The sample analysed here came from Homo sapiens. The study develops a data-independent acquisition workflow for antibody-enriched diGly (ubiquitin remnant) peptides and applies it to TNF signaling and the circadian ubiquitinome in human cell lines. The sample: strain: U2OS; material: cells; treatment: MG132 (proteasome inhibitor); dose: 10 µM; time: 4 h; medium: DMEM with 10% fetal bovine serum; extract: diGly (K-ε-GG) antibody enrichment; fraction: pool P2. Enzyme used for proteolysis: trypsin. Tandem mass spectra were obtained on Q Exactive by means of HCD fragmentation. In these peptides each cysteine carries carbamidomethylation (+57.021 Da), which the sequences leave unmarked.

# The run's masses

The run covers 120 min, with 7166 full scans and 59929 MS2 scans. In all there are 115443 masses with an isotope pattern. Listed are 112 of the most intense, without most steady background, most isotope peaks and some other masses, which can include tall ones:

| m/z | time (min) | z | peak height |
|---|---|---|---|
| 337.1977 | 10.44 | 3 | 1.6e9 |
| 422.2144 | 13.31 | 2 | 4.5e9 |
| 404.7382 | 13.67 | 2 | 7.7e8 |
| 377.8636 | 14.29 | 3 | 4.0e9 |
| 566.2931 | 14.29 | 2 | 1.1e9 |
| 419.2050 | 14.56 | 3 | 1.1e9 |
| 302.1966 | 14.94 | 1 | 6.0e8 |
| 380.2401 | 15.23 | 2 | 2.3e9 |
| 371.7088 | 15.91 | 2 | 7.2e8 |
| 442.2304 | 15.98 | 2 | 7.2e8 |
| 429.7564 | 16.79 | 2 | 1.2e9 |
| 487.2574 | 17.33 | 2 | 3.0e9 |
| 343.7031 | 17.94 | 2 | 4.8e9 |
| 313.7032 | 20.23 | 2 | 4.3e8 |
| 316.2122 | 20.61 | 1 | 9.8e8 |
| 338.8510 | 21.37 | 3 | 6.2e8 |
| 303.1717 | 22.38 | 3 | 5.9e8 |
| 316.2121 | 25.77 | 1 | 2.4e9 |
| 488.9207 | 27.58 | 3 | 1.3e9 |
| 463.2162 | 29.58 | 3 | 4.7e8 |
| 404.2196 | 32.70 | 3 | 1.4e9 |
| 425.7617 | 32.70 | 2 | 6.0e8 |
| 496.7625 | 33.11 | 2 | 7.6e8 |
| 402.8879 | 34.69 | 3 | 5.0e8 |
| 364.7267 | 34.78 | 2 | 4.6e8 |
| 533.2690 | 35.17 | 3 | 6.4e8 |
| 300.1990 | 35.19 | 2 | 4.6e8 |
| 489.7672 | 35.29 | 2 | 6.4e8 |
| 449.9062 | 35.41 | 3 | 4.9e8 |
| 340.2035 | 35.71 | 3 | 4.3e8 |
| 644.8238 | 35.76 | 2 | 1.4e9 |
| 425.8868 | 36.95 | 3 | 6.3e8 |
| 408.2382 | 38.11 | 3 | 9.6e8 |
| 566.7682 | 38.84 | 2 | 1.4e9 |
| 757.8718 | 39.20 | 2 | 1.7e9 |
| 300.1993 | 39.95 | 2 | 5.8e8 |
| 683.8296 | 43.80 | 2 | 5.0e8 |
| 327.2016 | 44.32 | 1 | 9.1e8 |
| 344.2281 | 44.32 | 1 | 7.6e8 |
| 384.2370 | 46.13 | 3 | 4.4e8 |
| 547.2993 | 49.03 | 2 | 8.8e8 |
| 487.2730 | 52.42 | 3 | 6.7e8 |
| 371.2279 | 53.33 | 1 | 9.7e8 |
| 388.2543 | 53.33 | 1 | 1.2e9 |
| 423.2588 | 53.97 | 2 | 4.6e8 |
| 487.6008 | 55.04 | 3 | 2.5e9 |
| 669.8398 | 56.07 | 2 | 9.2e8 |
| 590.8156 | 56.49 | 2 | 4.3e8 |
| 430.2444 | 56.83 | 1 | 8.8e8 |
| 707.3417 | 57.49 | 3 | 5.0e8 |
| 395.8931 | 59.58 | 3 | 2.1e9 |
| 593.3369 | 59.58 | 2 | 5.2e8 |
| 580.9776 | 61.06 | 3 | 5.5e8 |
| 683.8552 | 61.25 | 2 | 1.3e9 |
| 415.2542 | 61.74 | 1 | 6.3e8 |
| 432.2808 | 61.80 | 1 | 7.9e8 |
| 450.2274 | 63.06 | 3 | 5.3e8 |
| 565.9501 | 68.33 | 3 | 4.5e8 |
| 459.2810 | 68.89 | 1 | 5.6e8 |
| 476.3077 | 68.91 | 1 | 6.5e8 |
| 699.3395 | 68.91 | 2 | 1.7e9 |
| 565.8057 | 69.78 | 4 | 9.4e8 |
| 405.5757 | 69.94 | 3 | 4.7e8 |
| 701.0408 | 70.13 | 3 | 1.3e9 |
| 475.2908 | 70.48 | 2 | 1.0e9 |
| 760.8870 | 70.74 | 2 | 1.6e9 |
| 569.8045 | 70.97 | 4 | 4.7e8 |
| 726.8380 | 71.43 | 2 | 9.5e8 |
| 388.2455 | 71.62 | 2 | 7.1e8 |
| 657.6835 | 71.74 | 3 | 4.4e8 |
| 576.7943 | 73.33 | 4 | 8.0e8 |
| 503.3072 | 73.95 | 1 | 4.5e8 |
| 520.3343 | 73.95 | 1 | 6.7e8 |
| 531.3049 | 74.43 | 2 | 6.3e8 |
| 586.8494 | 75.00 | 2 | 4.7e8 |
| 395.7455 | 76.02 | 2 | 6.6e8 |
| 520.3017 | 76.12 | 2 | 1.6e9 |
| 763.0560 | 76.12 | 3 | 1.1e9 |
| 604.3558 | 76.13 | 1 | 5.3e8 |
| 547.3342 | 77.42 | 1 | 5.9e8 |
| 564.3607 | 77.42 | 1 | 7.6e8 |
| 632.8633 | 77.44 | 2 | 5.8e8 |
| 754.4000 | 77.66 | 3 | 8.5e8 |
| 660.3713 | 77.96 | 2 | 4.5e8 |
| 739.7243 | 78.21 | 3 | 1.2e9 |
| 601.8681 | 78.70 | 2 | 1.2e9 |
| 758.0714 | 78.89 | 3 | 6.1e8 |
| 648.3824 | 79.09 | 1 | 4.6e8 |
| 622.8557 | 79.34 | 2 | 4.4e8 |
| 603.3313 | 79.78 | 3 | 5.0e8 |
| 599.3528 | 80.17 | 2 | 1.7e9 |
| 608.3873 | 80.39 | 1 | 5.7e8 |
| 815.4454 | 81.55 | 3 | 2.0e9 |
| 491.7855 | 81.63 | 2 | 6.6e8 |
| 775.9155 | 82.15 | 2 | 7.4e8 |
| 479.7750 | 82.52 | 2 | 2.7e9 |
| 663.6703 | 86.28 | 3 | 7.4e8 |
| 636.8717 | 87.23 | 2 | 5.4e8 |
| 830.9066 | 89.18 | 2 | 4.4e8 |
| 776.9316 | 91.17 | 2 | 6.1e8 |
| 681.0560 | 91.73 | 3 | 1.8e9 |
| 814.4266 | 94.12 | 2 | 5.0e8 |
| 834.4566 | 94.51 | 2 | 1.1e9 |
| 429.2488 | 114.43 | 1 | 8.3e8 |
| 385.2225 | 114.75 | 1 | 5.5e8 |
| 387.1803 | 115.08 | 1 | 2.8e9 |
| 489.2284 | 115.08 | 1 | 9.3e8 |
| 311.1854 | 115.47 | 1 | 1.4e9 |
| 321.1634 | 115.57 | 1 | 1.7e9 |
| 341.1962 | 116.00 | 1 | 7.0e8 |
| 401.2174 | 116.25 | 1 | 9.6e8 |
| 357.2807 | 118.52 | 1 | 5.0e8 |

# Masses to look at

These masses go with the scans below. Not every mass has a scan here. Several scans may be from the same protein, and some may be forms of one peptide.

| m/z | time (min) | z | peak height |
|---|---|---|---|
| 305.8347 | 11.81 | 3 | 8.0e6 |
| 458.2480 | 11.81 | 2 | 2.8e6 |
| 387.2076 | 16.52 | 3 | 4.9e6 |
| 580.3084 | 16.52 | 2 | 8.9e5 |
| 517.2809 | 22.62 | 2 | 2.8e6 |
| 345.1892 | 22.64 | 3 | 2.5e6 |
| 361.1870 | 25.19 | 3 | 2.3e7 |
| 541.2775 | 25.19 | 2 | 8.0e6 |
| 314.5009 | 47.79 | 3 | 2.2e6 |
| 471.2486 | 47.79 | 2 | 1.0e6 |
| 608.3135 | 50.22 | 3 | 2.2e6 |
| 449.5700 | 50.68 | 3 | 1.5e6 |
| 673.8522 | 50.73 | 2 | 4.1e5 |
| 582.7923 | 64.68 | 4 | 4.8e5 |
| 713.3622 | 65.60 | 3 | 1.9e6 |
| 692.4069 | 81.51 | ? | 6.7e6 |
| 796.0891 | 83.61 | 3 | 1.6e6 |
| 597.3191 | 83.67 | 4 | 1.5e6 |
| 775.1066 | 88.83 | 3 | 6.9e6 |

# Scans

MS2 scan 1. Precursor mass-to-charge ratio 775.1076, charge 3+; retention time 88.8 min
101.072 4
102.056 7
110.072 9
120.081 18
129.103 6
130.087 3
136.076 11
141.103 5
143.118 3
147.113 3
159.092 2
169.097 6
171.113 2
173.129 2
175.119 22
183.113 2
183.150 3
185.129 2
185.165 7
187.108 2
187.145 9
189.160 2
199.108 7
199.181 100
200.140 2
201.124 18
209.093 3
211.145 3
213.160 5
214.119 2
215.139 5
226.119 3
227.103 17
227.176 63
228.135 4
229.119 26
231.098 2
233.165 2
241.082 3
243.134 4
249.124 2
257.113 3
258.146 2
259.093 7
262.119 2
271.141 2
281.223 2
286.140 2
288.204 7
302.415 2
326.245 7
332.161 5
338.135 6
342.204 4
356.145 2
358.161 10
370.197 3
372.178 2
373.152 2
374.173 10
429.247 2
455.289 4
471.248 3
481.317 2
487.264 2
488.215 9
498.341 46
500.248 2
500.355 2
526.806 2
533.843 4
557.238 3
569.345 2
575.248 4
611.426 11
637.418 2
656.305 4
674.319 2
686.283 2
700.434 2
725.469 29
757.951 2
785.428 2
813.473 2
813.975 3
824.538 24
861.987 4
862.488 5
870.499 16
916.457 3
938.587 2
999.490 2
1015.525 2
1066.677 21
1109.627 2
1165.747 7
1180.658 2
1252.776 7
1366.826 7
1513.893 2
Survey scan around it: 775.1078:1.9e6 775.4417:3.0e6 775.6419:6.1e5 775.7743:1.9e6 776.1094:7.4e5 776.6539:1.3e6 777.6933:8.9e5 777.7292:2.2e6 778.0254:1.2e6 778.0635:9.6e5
Top hit: LIVEEPEFNSVK(+114.04)VNLPIIR
Confidence: high
Matched peaks:
y1: 175.119
y2: 288.204
y4: 498.341
y5: 611.426
y6: 725.469
y7: 824.538
y8: 1066.677
y8 2+: 533.843
y9: 1165.747
y10: 1252.776
y11: 1366.826
y12: 1513.893
y14 2+: 870.499
b2: 227.176
b3: 326.245
b4: 455.289
y4-NH3: 481.317
y14-NH3 2+: 861.987
a2: 199.181
int(SV-H2O): 169.097
int(LP-CO): 183.150
int(IV-CO): 185.165
int(SV): 187.108
int(EP-CO): 199.108
int(NL-CO): 200.140
int(VE-CO): 201.124
int(EP-H2O): 209.093
int(LP): 211.145
int(IV): 213.160
int(VN): 214.119
int(EP): 227.103
int(NL): 228.135
int(VE): 229.119
int(EE-CO): 231.098
int(EE-H2O): 241.082
int(EE): 259.093
int(FN): 262.119
int(EEP-H2O): 338.135
int(IVE): 342.204
int(EEP): 356.145
int(VEE): 358.161
int(PEF): 374.173
int(SVK(+114.04)): 429.247
int(IVEE): 471.248
int(PEFN): 488.215
int(K(+114.04)VNL): 569.345
int(PEFNS): 575.248
int(PEFNSV): 674.319
imm E: 102.056
imm F: 120.081
y14-NH3 2+ isotope: 862.488

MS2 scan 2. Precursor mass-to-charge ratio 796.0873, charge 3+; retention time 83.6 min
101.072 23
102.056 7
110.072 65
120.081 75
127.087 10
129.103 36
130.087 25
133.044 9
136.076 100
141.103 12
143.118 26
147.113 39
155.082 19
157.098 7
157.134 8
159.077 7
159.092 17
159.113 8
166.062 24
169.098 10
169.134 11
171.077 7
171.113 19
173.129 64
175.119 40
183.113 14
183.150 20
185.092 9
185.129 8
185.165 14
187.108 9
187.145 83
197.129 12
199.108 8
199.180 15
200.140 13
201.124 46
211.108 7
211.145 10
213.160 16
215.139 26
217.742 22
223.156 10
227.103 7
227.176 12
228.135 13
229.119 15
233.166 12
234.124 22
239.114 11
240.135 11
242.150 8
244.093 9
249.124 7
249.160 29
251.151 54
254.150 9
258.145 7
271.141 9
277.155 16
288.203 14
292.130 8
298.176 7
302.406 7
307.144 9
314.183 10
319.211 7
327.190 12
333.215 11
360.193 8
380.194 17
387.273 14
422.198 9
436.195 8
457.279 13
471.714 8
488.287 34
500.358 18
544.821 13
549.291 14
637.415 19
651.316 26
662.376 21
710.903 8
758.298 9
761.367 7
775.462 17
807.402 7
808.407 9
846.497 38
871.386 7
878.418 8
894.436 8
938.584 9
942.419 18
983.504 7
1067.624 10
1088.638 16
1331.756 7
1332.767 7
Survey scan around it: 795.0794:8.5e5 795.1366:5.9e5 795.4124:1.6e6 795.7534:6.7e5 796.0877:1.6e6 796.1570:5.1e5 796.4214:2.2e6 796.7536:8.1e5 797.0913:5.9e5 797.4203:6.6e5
Top hit: IHEACM(+15.99)LALGSVK(+114.04)AIITDSVK
Confidence: high
Matched peaks:
y1: 147.113
y3: 333.215
y5: 549.291
y6: 662.376
y7: 775.462
y8: 846.497
y9: 1088.638
y9 2+: 544.821
y12: 1331.756
b2: 251.151
b3: 380.194
b6: 758.298
b7: 871.386
b7 2+: 436.195
b8: 942.419
b8 2+: 471.714
y1-H2O: 129.103
y1-NH3: 130.087
b8-CH4SO: 878.418
a2: 223.156
int(LGS-H2O): 240.135
int(ALG): 242.150
int(LGS): 258.145
imm E: 102.056
imm H: 110.072
imm C(cam): 133.044
y12 isotope: 1332.767

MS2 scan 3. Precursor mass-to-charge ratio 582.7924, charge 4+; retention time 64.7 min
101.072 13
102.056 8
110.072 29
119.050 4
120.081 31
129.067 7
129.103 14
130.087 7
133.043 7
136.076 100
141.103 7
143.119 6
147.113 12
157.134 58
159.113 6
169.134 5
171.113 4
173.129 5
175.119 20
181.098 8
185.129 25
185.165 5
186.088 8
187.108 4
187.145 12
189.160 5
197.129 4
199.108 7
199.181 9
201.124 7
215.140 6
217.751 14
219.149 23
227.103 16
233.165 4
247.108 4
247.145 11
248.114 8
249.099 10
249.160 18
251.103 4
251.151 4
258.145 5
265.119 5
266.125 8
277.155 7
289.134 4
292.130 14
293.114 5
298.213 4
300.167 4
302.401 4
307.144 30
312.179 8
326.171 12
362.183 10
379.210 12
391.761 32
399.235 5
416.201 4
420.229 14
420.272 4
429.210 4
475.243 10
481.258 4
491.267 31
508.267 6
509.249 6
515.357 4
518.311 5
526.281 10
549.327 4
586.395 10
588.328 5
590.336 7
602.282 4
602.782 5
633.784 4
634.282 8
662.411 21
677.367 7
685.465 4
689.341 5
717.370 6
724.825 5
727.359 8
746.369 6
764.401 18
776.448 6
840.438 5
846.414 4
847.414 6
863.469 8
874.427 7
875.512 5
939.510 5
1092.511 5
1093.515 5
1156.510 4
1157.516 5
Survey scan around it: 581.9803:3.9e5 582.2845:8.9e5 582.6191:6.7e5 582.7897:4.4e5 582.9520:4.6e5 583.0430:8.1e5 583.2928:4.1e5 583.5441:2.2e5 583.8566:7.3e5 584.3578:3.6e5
Top hit: QHLFYGQYEGK(+114.04)VSSVALCK
Confidence: high
Matched peaks:
y1: 147.113
y2: 307.144
y3: 420.229
y4: 491.267
y5: 590.336
y6: 677.367
y7: 764.401
y8: 863.469
b2: 266.125
b3: 379.210
b4: 526.281
b5: 689.341
b6: 746.369
b7: 874.427
y1-H2O: 129.103
y1-NH3: 130.087
y2-H2O: 289.134
b2-H2O: 248.114
b2-NH3: 249.099
b3-NH3: 362.183
b4-H2O: 508.267
b4-NH3: 509.249
a1: 101.072
int(SVA): 258.145
int(GK(+114.04)V): 399.235
int(EGK(+114.04)): 429.210
imm E: 102.056
imm H: 110.072
imm F: 120.081
imm C(cam): 133.043
imm Y: 136.076
Another precursor seems to contribute: AIIYQYM(+15.99)EEIYHR (3+, m/z 582.29): y1 175.119, b2 185.129, b3 298.213, y2 312.179, y3 475.243, y4 588.328, y5 717.370, y6 846.414, y8 1156.510, b9 1157.516

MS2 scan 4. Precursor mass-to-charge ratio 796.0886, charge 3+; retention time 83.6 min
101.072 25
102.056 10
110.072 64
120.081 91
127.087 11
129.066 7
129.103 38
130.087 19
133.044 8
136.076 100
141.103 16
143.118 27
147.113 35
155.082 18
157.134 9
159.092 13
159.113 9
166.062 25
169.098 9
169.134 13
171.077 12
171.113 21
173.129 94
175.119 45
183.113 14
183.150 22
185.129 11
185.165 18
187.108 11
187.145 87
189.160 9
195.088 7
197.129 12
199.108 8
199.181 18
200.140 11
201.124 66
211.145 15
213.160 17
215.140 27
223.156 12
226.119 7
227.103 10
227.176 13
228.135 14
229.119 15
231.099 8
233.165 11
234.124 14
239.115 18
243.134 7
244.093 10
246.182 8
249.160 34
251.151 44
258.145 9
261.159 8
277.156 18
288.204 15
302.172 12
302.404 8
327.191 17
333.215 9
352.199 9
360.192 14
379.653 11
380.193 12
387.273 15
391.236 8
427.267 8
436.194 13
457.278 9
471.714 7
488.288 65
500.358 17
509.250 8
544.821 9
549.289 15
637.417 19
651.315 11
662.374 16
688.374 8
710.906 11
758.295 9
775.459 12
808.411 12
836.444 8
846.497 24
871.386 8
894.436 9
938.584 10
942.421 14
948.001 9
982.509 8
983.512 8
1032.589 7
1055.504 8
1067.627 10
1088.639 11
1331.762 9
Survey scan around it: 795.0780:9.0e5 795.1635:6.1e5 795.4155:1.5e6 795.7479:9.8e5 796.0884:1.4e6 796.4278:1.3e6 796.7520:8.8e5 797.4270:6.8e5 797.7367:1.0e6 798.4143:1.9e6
The same precursor as scan 2 and at about the same time. Recurring here: that scan's y3, y5, y6, y7, y8, y9, y9 2+ and y12.
Top hit: IHEACM(+15.99)LALGSVK(+114.04)AIITDSVK
Confidence: high
Matched peaks:
y1: 147.113
y2: 246.182
y3: 333.215
y5: 549.289
y6: 662.374
y7: 775.459
y8: 846.497
y9: 1088.639
y9 2+: 544.821
y12: 1331.762
b2: 251.151
b3: 380.193
b4 2+: 226.119
b6: 758.295
b6 2+: 379.653
b7: 871.386
b7 2+: 436.194
b8: 942.421
b8 2+: 471.714
b9: 1055.504
y1-H2O: 129.103
y1-NH3: 130.087
a2: 223.156
a3: 352.199
int(LGS): 258.145
int(K(+114.04)AI): 427.267
imm E: 102.056
imm H: 110.072
imm C(cam): 133.044

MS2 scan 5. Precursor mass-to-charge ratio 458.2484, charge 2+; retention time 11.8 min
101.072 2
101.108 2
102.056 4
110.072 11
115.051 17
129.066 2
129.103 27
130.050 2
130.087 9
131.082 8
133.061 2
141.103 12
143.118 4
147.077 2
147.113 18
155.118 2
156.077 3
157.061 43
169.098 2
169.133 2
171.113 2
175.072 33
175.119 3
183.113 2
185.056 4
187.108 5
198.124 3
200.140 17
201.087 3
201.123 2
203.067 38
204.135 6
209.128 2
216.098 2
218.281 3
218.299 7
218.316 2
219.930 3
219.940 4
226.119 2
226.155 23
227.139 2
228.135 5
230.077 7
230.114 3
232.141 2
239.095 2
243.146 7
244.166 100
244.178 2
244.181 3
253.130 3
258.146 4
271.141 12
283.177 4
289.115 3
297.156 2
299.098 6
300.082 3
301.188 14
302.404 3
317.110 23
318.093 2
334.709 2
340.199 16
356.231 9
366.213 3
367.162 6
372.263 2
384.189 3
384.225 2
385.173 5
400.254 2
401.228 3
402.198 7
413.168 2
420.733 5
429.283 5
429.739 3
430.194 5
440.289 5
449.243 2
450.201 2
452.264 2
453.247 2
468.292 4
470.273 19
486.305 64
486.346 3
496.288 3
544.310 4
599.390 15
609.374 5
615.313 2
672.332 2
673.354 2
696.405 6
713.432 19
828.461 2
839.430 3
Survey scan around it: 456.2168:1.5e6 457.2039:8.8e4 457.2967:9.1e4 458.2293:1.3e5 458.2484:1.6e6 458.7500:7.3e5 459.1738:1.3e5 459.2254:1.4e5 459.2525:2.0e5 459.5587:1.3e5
Top hit: SDNIK(+114.04)PK
Confidence: high
Matched peaks:
y1: 147.113
y2: 244.166
y3: 486.305
y4: 599.390
y5: 713.432
y6: 828.461
b2: 203.067
b3: 317.110
b4: 430.194
b5: 672.332
y1-H2O: 129.103
y1-NH3: 130.087
y2-H2O: 226.155
y2-NH3: 227.139
y3-H2O: 468.292
y5-NH3: 696.405
b2-H2O: 185.056
b3-H2O: 299.098
b3-NH3: 300.082
b4-NH3: 413.168
a2: 175.072
a3: 289.115
a4: 402.198
p-H2O 2+: 449.243
int(NI-CO): 200.140
int(NI): 228.135
int(DN): 230.077
int(K(+114.04)P): 340.199
int(IK(+114.04)): 356.231
int(NIK(+114.04)): 470.273
imm K: 101.108

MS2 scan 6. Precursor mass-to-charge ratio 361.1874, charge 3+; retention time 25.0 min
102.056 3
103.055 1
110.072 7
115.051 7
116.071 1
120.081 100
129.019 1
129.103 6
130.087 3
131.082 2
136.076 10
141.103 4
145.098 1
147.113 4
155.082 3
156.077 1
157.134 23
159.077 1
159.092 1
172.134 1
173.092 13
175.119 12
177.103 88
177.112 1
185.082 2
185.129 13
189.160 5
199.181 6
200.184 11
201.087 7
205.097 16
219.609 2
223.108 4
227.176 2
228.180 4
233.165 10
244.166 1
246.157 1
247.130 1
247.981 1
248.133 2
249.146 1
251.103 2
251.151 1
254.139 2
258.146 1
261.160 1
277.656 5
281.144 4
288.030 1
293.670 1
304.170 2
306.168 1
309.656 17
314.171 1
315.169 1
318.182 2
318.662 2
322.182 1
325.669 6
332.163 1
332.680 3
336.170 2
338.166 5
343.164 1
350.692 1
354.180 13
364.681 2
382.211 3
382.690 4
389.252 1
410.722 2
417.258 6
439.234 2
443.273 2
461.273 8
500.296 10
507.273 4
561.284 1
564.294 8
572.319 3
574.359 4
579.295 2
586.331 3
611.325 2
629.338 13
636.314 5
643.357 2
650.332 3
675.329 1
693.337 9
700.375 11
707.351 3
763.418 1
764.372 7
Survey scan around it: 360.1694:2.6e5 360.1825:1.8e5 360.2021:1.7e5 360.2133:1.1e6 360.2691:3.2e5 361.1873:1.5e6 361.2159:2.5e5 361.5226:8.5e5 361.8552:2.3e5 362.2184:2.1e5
Top hit: GFLAEM(+15.99)K(+114.04)R
Confidence: high
Matched peaks:
y1: 175.119
y2: 417.258
y3: 564.294
y4: 693.337
y5: 764.372
y5 2+: 382.690
y6 2+: 439.234
b2: 205.097
b3: 318.182
y3-CH4SO: 500.296
y4-CH4SO: 629.338
y4-H2O: 675.329
y4-H2O 2+: 338.166
y5-CH4SO: 700.375
y5-CH4SO 2+: 350.692
a2: 177.103
int(LA-CO): 157.134
int(AE-CO): 173.092
int(LA): 185.129
int(AE): 201.087
int(FL-CO): 233.165
int(FL): 261.160
int(LAE): 314.171
imm E: 102.056
imm F: 120.081

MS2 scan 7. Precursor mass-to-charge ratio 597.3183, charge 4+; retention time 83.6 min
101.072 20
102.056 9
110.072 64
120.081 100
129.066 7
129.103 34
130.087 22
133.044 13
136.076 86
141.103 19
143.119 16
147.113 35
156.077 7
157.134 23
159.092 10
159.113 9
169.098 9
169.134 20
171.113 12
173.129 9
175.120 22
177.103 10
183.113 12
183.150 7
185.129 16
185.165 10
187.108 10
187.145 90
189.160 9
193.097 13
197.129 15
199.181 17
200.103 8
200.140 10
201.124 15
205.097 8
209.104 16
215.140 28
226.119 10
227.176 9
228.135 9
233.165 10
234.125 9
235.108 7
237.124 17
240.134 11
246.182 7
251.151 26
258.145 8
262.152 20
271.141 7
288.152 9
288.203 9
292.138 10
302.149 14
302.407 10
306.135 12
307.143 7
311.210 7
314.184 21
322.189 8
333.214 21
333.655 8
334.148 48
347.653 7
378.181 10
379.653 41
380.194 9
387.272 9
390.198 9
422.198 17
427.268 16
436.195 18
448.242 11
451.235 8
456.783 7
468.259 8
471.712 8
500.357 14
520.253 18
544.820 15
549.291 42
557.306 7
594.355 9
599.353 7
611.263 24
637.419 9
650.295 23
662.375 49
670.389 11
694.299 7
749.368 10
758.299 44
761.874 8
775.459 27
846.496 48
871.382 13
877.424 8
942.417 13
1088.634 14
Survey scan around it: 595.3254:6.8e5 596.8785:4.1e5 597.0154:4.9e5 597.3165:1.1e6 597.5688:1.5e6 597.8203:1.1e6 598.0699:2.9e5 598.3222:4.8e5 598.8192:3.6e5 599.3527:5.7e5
Same neutral mass as scan 4, at another charge and at about the same time. The peaks in common include scan 4's y2, y3, y5, y6, y7, y8, y9 and y9 2+.
Top hit: IHEACM(+15.99)LALGSVK(+114.04)AIITDSVK
Confidence: high
Matched peaks:
y1: 147.113
y2: 246.182
y3: 333.214
y4: 448.242
y5: 549.291
y6: 662.375
y7: 775.459
y8: 846.496
y9: 1088.634
y9 2+: 544.820
y10 2+: 594.355
b2: 251.151
b3: 380.194
b4: 451.235
b4 2+: 226.119
b5: 611.263
b5 2+: 306.135
b6: 758.299
b6 2+: 379.653
b7: 871.382
b7 2+: 436.195
b8: 942.417
b8 2+: 471.712
y1-H2O: 129.103
y1-NH3: 130.087
b6-CH4SO: 694.299
b13-H2O 2+: 761.874
int(LGS-H2O): 240.134
int(LGS): 258.145
int(K(+114.04)AI): 427.268
imm E: 102.056
imm H: 110.072
imm C(cam): 133.044

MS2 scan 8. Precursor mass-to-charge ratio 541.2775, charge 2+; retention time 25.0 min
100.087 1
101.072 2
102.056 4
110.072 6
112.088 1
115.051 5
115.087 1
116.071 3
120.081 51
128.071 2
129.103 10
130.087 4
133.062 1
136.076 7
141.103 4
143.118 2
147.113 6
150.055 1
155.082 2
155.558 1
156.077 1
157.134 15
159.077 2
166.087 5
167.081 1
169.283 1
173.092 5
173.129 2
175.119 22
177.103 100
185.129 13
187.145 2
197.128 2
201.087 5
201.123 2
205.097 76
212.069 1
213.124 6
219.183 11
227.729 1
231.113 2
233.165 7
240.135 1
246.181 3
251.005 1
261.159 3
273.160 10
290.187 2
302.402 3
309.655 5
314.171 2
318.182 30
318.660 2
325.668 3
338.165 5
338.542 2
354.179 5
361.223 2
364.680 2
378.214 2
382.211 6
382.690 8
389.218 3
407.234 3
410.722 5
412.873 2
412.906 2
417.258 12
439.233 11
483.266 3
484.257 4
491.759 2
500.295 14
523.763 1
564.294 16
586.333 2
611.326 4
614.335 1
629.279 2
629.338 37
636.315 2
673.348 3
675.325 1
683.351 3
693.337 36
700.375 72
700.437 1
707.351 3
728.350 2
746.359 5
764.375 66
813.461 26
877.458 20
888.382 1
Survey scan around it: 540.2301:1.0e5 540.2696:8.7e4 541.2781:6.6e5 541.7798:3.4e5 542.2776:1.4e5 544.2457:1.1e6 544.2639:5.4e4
The same neutral mass as scan 6, in a different charge state and at about the same time. Recurring here: scan 6's b3, y1, y2, y3, y4, y5, y5 2+ and y6 2+.
Top hit: GFLAEM(+15.99)K(+114.04)R
Confidence: high
Matched peaks:
y1: 175.119
y2: 417.258
y3: 564.294
y4: 693.337
y5: 764.375
y5 2+: 382.690
y6: 877.458
y6 2+: 439.233
b2: 205.097
b3: 318.182
b4: 389.218
y3-CH4SO: 500.295
y4-CH4SO: 629.338
y4-H2O: 675.325
y4-H2O 2+: 338.165
y5-CH4SO: 700.375
y5-H2O: 746.359
y6-CH4SO: 813.461
y6-CH4SO 2+: 407.234
a2: 177.103
a3: 290.187
a4: 361.223
int(LA-CO): 157.134
int(AE-CO): 173.092
int(LA): 185.129
int(AE): 201.087
int(FL-CO): 233.165
int(FL): 261.159
int(LAE): 314.171
imm E: 102.056
imm R-NH3: 112.088
imm F: 120.081

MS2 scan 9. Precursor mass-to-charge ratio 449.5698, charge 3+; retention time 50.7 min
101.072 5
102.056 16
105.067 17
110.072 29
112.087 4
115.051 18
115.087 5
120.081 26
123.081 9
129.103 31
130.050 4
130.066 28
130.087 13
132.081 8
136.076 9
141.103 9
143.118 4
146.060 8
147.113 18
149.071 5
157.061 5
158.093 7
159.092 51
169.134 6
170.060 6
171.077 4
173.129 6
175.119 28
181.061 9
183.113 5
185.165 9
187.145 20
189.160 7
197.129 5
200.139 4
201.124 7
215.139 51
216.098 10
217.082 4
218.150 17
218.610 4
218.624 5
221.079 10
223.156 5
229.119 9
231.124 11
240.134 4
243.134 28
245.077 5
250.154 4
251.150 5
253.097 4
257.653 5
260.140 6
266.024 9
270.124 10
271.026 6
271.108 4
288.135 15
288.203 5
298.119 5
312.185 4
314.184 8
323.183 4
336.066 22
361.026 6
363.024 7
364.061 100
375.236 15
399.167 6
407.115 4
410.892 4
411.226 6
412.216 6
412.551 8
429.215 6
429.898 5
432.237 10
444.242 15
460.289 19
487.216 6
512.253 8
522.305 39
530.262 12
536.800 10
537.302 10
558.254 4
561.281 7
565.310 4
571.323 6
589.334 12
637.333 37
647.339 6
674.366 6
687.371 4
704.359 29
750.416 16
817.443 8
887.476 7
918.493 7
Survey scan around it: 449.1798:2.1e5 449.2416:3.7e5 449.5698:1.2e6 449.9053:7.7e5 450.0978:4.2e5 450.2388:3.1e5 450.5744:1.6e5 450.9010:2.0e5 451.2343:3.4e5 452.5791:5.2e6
Top hit: LEWTIDEK(+114.04)AK
Confidence: high
Matched peaks:
y1: 147.113
y2: 218.150
y3: 460.289
y4: 589.334
y5: 704.359
y6: 817.443
y7: 918.493
b2: 243.134
b3: 429.215
b4: 530.262
y1-H2O: 129.103
y1-NH3: 130.087
y2-H2O: 200.139
y2-NH3: 201.124
y4-H2O: 571.323
b4-H2O: 512.253
a2: 215.139
int(DEK(+114.04)): 487.216
int(DEK(+114.04)A): 558.254
imm E: 102.056
imm W: 159.092

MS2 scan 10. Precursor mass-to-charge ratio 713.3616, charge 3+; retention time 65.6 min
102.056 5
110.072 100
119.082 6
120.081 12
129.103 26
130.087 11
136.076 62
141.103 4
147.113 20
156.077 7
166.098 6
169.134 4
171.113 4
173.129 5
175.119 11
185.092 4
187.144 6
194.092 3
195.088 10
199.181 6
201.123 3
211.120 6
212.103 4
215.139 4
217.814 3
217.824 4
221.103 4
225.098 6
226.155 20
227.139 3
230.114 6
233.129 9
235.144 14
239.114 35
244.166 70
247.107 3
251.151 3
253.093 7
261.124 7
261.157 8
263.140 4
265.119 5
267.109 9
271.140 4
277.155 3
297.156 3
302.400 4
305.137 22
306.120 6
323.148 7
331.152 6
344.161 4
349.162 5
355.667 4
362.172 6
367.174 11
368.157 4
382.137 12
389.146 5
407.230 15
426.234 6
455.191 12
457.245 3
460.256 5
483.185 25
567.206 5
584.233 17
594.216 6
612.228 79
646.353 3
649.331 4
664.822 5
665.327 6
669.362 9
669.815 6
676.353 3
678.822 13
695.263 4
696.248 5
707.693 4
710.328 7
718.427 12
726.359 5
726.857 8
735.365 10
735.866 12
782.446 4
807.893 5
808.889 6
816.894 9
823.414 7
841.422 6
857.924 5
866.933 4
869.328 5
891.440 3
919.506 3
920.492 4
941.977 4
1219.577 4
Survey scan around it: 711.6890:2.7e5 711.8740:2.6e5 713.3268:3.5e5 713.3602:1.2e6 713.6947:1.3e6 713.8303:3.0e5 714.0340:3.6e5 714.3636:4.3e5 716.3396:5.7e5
Top hit: HTQPYTIYTNHLYVYPK
Confidence: high
Matched peaks:
y1: 147.113
y2: 244.166
y3: 407.230
y5: 669.362
y6: 782.446
y7: 919.506
y7 2+: 460.256
y10 2+: 649.331
b2: 239.114
b3: 367.174
b7: 841.422
b10: 1219.577
b11 2+: 678.822
b12 2+: 735.365
b13 2+: 816.894
y1-H2O: 129.103
y1-NH3: 130.087
y2-H2O: 226.155
y2-NH3: 227.139
y15-NH3 2+: 941.977
b2-H2O: 221.103
b3-H2O: 349.162
b6-H2O: 710.328
b6-H2O 2+: 355.667
b7-H2O: 823.414
b11-H2O 2+: 669.815
b12-H2O 2+: 726.359
b12-NH3 2+: 726.857
b13-H2O 2+: 807.893
b14-NH3 2+: 857.924
a2: 211.120
p-NH3 3+: 707.693
int(TI-CO): 187.144
int(TQ-H2O): 212.103
int(TI): 215.139
int(TQ): 230.114
int(PY-CO): 233.129
int(YV-CO): 235.144
int(YT-H2O): 247.107
int(HL): 251.151
int(PY): 261.124
int(YV): 263.140
int(YT): 265.119
int(IY): 277.155
int(PYT-H2O): 344.161
int(PYT): 362.172
imm H: 110.072
imm Y: 136.076
b12 2+ isotope: 735.866

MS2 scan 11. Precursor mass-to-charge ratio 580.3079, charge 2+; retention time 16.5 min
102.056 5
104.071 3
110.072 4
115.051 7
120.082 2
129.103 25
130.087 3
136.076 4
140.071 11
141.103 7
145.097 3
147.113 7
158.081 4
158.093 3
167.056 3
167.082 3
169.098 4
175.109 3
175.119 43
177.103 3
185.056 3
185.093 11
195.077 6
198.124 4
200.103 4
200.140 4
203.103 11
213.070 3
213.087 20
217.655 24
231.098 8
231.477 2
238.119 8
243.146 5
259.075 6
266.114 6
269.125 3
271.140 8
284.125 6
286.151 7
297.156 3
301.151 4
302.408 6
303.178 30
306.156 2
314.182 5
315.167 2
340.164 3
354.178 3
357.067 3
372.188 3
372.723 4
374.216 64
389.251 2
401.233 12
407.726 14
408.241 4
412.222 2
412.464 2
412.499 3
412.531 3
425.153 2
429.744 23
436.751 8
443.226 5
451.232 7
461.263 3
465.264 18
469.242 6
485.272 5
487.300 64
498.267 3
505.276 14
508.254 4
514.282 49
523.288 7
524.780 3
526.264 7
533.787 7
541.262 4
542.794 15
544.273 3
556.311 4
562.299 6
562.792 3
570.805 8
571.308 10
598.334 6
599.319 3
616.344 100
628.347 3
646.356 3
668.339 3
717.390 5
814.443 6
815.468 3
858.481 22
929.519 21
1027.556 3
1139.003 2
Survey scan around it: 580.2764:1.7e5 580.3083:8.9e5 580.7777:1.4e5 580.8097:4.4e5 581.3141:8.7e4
Top hit: ETAK(+114.04)ELAQR
Confidence: high
Matched peaks:
y1: 175.119
y2: 303.178
y3: 374.216
y4: 487.300
y5: 616.344
y6: 858.481
y6 2+: 429.744
y7: 929.519
y7 2+: 465.264
b2: 231.098
b4: 544.273
y1-NH3: 158.093
y2-NH3: 286.151
y5-H2O: 598.334
y5-NH3: 599.319
b2-H2O: 213.087
b3-H2O: 284.125
b4-H2O: 526.264
a1: 102.056
a2: 203.103
p-H2O 2+: 571.308
int(AQ): 200.103
int(AK(+114.04)): 314.182
int(K(+114.04)E-H2O): 354.178
int(K(+114.04)E): 372.188
int(AK(+114.04)E): 443.226
int(K(+114.04)EL): 485.272
int(AK(+114.04)EL): 556.311

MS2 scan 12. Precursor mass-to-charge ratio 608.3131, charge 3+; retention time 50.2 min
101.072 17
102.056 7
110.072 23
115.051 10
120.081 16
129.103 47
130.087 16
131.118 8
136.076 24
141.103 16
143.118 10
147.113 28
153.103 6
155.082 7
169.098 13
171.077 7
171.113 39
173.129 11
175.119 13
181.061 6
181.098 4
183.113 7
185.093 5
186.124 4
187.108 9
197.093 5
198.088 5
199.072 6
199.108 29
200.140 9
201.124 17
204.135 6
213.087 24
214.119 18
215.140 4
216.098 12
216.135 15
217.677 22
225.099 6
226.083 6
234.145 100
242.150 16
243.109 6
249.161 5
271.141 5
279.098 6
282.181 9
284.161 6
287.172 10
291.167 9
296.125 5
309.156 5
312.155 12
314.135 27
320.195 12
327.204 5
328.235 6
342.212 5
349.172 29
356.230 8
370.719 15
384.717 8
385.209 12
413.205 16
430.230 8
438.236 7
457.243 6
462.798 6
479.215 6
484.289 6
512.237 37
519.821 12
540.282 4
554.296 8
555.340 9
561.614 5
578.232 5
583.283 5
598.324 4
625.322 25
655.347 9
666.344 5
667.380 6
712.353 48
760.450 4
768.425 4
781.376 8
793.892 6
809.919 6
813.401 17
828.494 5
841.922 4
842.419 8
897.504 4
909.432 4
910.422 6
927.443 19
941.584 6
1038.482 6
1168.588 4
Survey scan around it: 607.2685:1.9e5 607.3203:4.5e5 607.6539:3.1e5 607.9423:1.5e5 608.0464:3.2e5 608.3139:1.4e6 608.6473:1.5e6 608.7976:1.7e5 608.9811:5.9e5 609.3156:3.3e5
Top hit: TPDVK(+114.04)LQNTSLYDSK
Confidence: high
Matched peaks:
y1: 147.113
y2: 234.145
y3: 349.172
y4: 512.237
y5: 625.322
y6: 712.353
y7: 813.401
y8: 927.443
y10: 1168.588
b2: 199.108
b3: 314.135
b4: 413.205
b5: 655.347
b6: 768.425
b6 2+: 384.717
y1-H2O: 129.103
y1-NH3: 130.087
y2-H2O: 216.135
y8-H2O: 909.432
y8-NH3: 910.422
y9-NH3: 1038.482
b2-H2O: 181.098
b3-H2O: 296.125
a2: 171.113
a4: 385.209
int(SL-CO): 173.129
int(SL-H2O): 183.113
int(PD-CO): 185.093
int(NT-H2O): 198.088
int(SL): 201.124
int(PD): 213.087
int(NT): 216.098
int(LQ): 242.150
int(QN): 243.109
int(YD): 279.098
int(PDV): 312.155
int(K(+114.04)L-CO): 328.235
int(VK(+114.04)): 342.212
int(K(+114.04)L): 356.230
int(DVK(+114.04)): 457.243
int(SLYD): 479.215
int(K(+114.04)LQ): 484.289
int(PDVK(+114.04)): 554.296
int(PDVK(+114.04)L): 667.380
imm Q: 101.072
imm Y: 136.076

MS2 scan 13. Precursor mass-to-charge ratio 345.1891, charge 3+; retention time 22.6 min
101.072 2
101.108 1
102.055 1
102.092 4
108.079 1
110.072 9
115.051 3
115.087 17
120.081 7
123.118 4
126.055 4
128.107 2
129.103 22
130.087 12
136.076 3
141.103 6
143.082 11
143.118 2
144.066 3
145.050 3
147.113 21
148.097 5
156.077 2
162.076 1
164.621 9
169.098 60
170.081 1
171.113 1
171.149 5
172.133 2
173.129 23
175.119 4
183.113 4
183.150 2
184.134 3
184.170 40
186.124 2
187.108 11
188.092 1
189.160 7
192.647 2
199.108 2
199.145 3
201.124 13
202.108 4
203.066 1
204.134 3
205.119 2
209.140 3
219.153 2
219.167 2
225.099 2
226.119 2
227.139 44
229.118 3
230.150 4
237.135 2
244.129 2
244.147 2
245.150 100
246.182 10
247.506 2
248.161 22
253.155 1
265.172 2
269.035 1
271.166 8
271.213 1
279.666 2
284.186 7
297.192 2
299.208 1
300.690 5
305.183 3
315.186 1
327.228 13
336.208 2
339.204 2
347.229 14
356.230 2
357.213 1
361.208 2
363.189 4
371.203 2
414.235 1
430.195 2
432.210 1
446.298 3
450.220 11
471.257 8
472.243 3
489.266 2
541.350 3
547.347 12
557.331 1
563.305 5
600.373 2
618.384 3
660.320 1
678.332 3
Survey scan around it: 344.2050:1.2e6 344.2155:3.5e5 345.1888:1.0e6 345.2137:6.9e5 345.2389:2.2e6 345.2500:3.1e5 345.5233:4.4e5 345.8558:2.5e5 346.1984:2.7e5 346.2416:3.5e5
Top hit: K(+114.04)LDLSDTK
Confidence: fairly high
Matched peaks:
y1: 147.113
y2: 248.161
y3: 363.189
y4: 450.220
y5: 563.305
y6: 678.332
b2: 356.230
b3: 471.257
y1-H2O: 129.103
y1-NH3: 130.087
y2-H2O: 230.150
y4-H2O: 432.210
y6-H2O: 660.320
b2-NH3: 339.204
imm K: 101.108

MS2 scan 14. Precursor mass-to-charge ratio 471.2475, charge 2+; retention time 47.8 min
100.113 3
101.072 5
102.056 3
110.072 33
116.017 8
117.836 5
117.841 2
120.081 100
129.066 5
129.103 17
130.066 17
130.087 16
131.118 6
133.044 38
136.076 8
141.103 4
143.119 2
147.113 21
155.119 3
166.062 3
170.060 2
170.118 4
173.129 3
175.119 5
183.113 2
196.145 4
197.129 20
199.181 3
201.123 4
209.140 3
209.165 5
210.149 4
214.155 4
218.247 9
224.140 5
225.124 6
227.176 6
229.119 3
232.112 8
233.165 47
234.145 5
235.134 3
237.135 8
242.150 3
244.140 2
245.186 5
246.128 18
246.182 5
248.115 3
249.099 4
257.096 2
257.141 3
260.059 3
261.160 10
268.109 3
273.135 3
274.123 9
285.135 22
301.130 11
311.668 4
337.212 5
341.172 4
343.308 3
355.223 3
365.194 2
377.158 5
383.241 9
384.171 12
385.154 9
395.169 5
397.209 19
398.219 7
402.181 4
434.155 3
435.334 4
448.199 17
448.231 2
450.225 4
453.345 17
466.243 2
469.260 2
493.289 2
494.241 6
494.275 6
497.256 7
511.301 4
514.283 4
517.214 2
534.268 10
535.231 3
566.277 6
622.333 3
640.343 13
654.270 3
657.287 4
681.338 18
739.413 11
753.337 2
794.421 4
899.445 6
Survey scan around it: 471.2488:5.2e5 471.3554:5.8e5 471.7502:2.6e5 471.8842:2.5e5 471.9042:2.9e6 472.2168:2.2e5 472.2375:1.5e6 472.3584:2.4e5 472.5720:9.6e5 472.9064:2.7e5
Top hit: FLFHYSK
Confidence: fairly high
Matched peaks:
y1: 147.113
y2: 234.145
y3: 397.209
y4: 534.268
y5: 681.338
y5 2+: 341.172
y6: 794.421
b2: 261.160
y1-H2O: 129.103
y1-NH3: 130.087
a2: 233.165
int(LFH): 398.219
int(FHY): 448.199
int(FHYS): 535.231
imm H: 110.072
imm F: 120.081
imm Y: 136.076
Another precursor seems to contribute: QLCLCVEQHVK (3+, m/z 471.90): b2 242.150, y2 246.182, y3 383.241, b3 402.181, y4 511.301, y5 640.343, y6 739.413, y7 899.445

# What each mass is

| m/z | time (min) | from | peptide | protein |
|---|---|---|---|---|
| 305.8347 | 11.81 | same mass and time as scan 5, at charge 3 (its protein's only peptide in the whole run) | SDNIK(+114.04)PK | SMN1 (rests on one peptide) |
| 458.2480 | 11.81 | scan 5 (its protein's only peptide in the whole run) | SDNIK(+114.04)PK | SMN1 (rests on one peptide) |
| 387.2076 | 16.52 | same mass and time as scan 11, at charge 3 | ETAK(+114.04)ELAQR | RDH11 |
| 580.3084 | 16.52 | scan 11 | ETAK(+114.04)ELAQR | RDH11 |
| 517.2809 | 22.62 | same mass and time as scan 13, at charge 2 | K(+114.04)LDLSDTK | RDH11 (or a close relative) |
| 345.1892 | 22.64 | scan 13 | K(+114.04)LDLSDTK | RDH11 (or a close relative) |
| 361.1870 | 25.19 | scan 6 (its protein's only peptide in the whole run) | GFLAEM(+15.99)K(+114.04)R | RTL8A (or a close relative) (rests on one peptide) |
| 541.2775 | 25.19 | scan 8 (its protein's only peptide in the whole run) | GFLAEM(+15.99)K(+114.04)R | RTL8A (or a close relative) (rests on one peptide) |
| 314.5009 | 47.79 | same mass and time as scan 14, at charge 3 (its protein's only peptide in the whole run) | FLFHYSK | NMU (rests on one peptide) |
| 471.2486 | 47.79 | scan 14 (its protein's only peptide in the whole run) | FLFHYSK | NMU (rests on one peptide) |
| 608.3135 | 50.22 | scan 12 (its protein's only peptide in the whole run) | TPDVK(+114.04)LQNTSLYDSK | POT1 (rests on one peptide) |
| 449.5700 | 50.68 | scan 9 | LEWTIDEK(+114.04)AK | ADGRV1 |
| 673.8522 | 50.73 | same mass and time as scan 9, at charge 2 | LEWTIDEK(+114.04)AK | ADGRV1 |
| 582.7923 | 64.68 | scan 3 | QHLFYGQYEGK(+114.04)VSSVALCK | IPO9 |
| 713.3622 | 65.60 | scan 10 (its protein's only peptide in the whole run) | HTQPYTIYTNHLYVYPK | DOCK9 (rests on one peptide) |
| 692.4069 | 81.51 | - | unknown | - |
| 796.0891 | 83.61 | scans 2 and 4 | IHEACM(+15.99)LALGSVK(+114.04)AIITDSVK | IPO9 |
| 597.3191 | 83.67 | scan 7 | IHEACM(+15.99)LALGSVK(+114.04)AIITDSVK | IPO9 |
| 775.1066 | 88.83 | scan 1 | LIVEEPEFNSVK(+114.04)VNLPIIR | ADGRV1 |

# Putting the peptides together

- Scans 1 and 9: 2 peptides of Adhesion G-protein coupled receptor V1 (ADGRV1, Q8WXG9). These scans cover residues 2242-2260 and 4072-4081 of its 6306 residues.
- Scans 2, 3, 4 and 7: 2 peptides of Importin-9 (IPO9, Q96P70). These scans cover residues 446-466 and 847-865 of its 1041 residues.
- Scans 11 and 13: 2 peptides of Retinol dehydrogenase 11 (RDH11, Q8TC12). These scans cover residues 56-64 and 98-105 of its 318 residues. 1 of the peptides could also come from a close relative.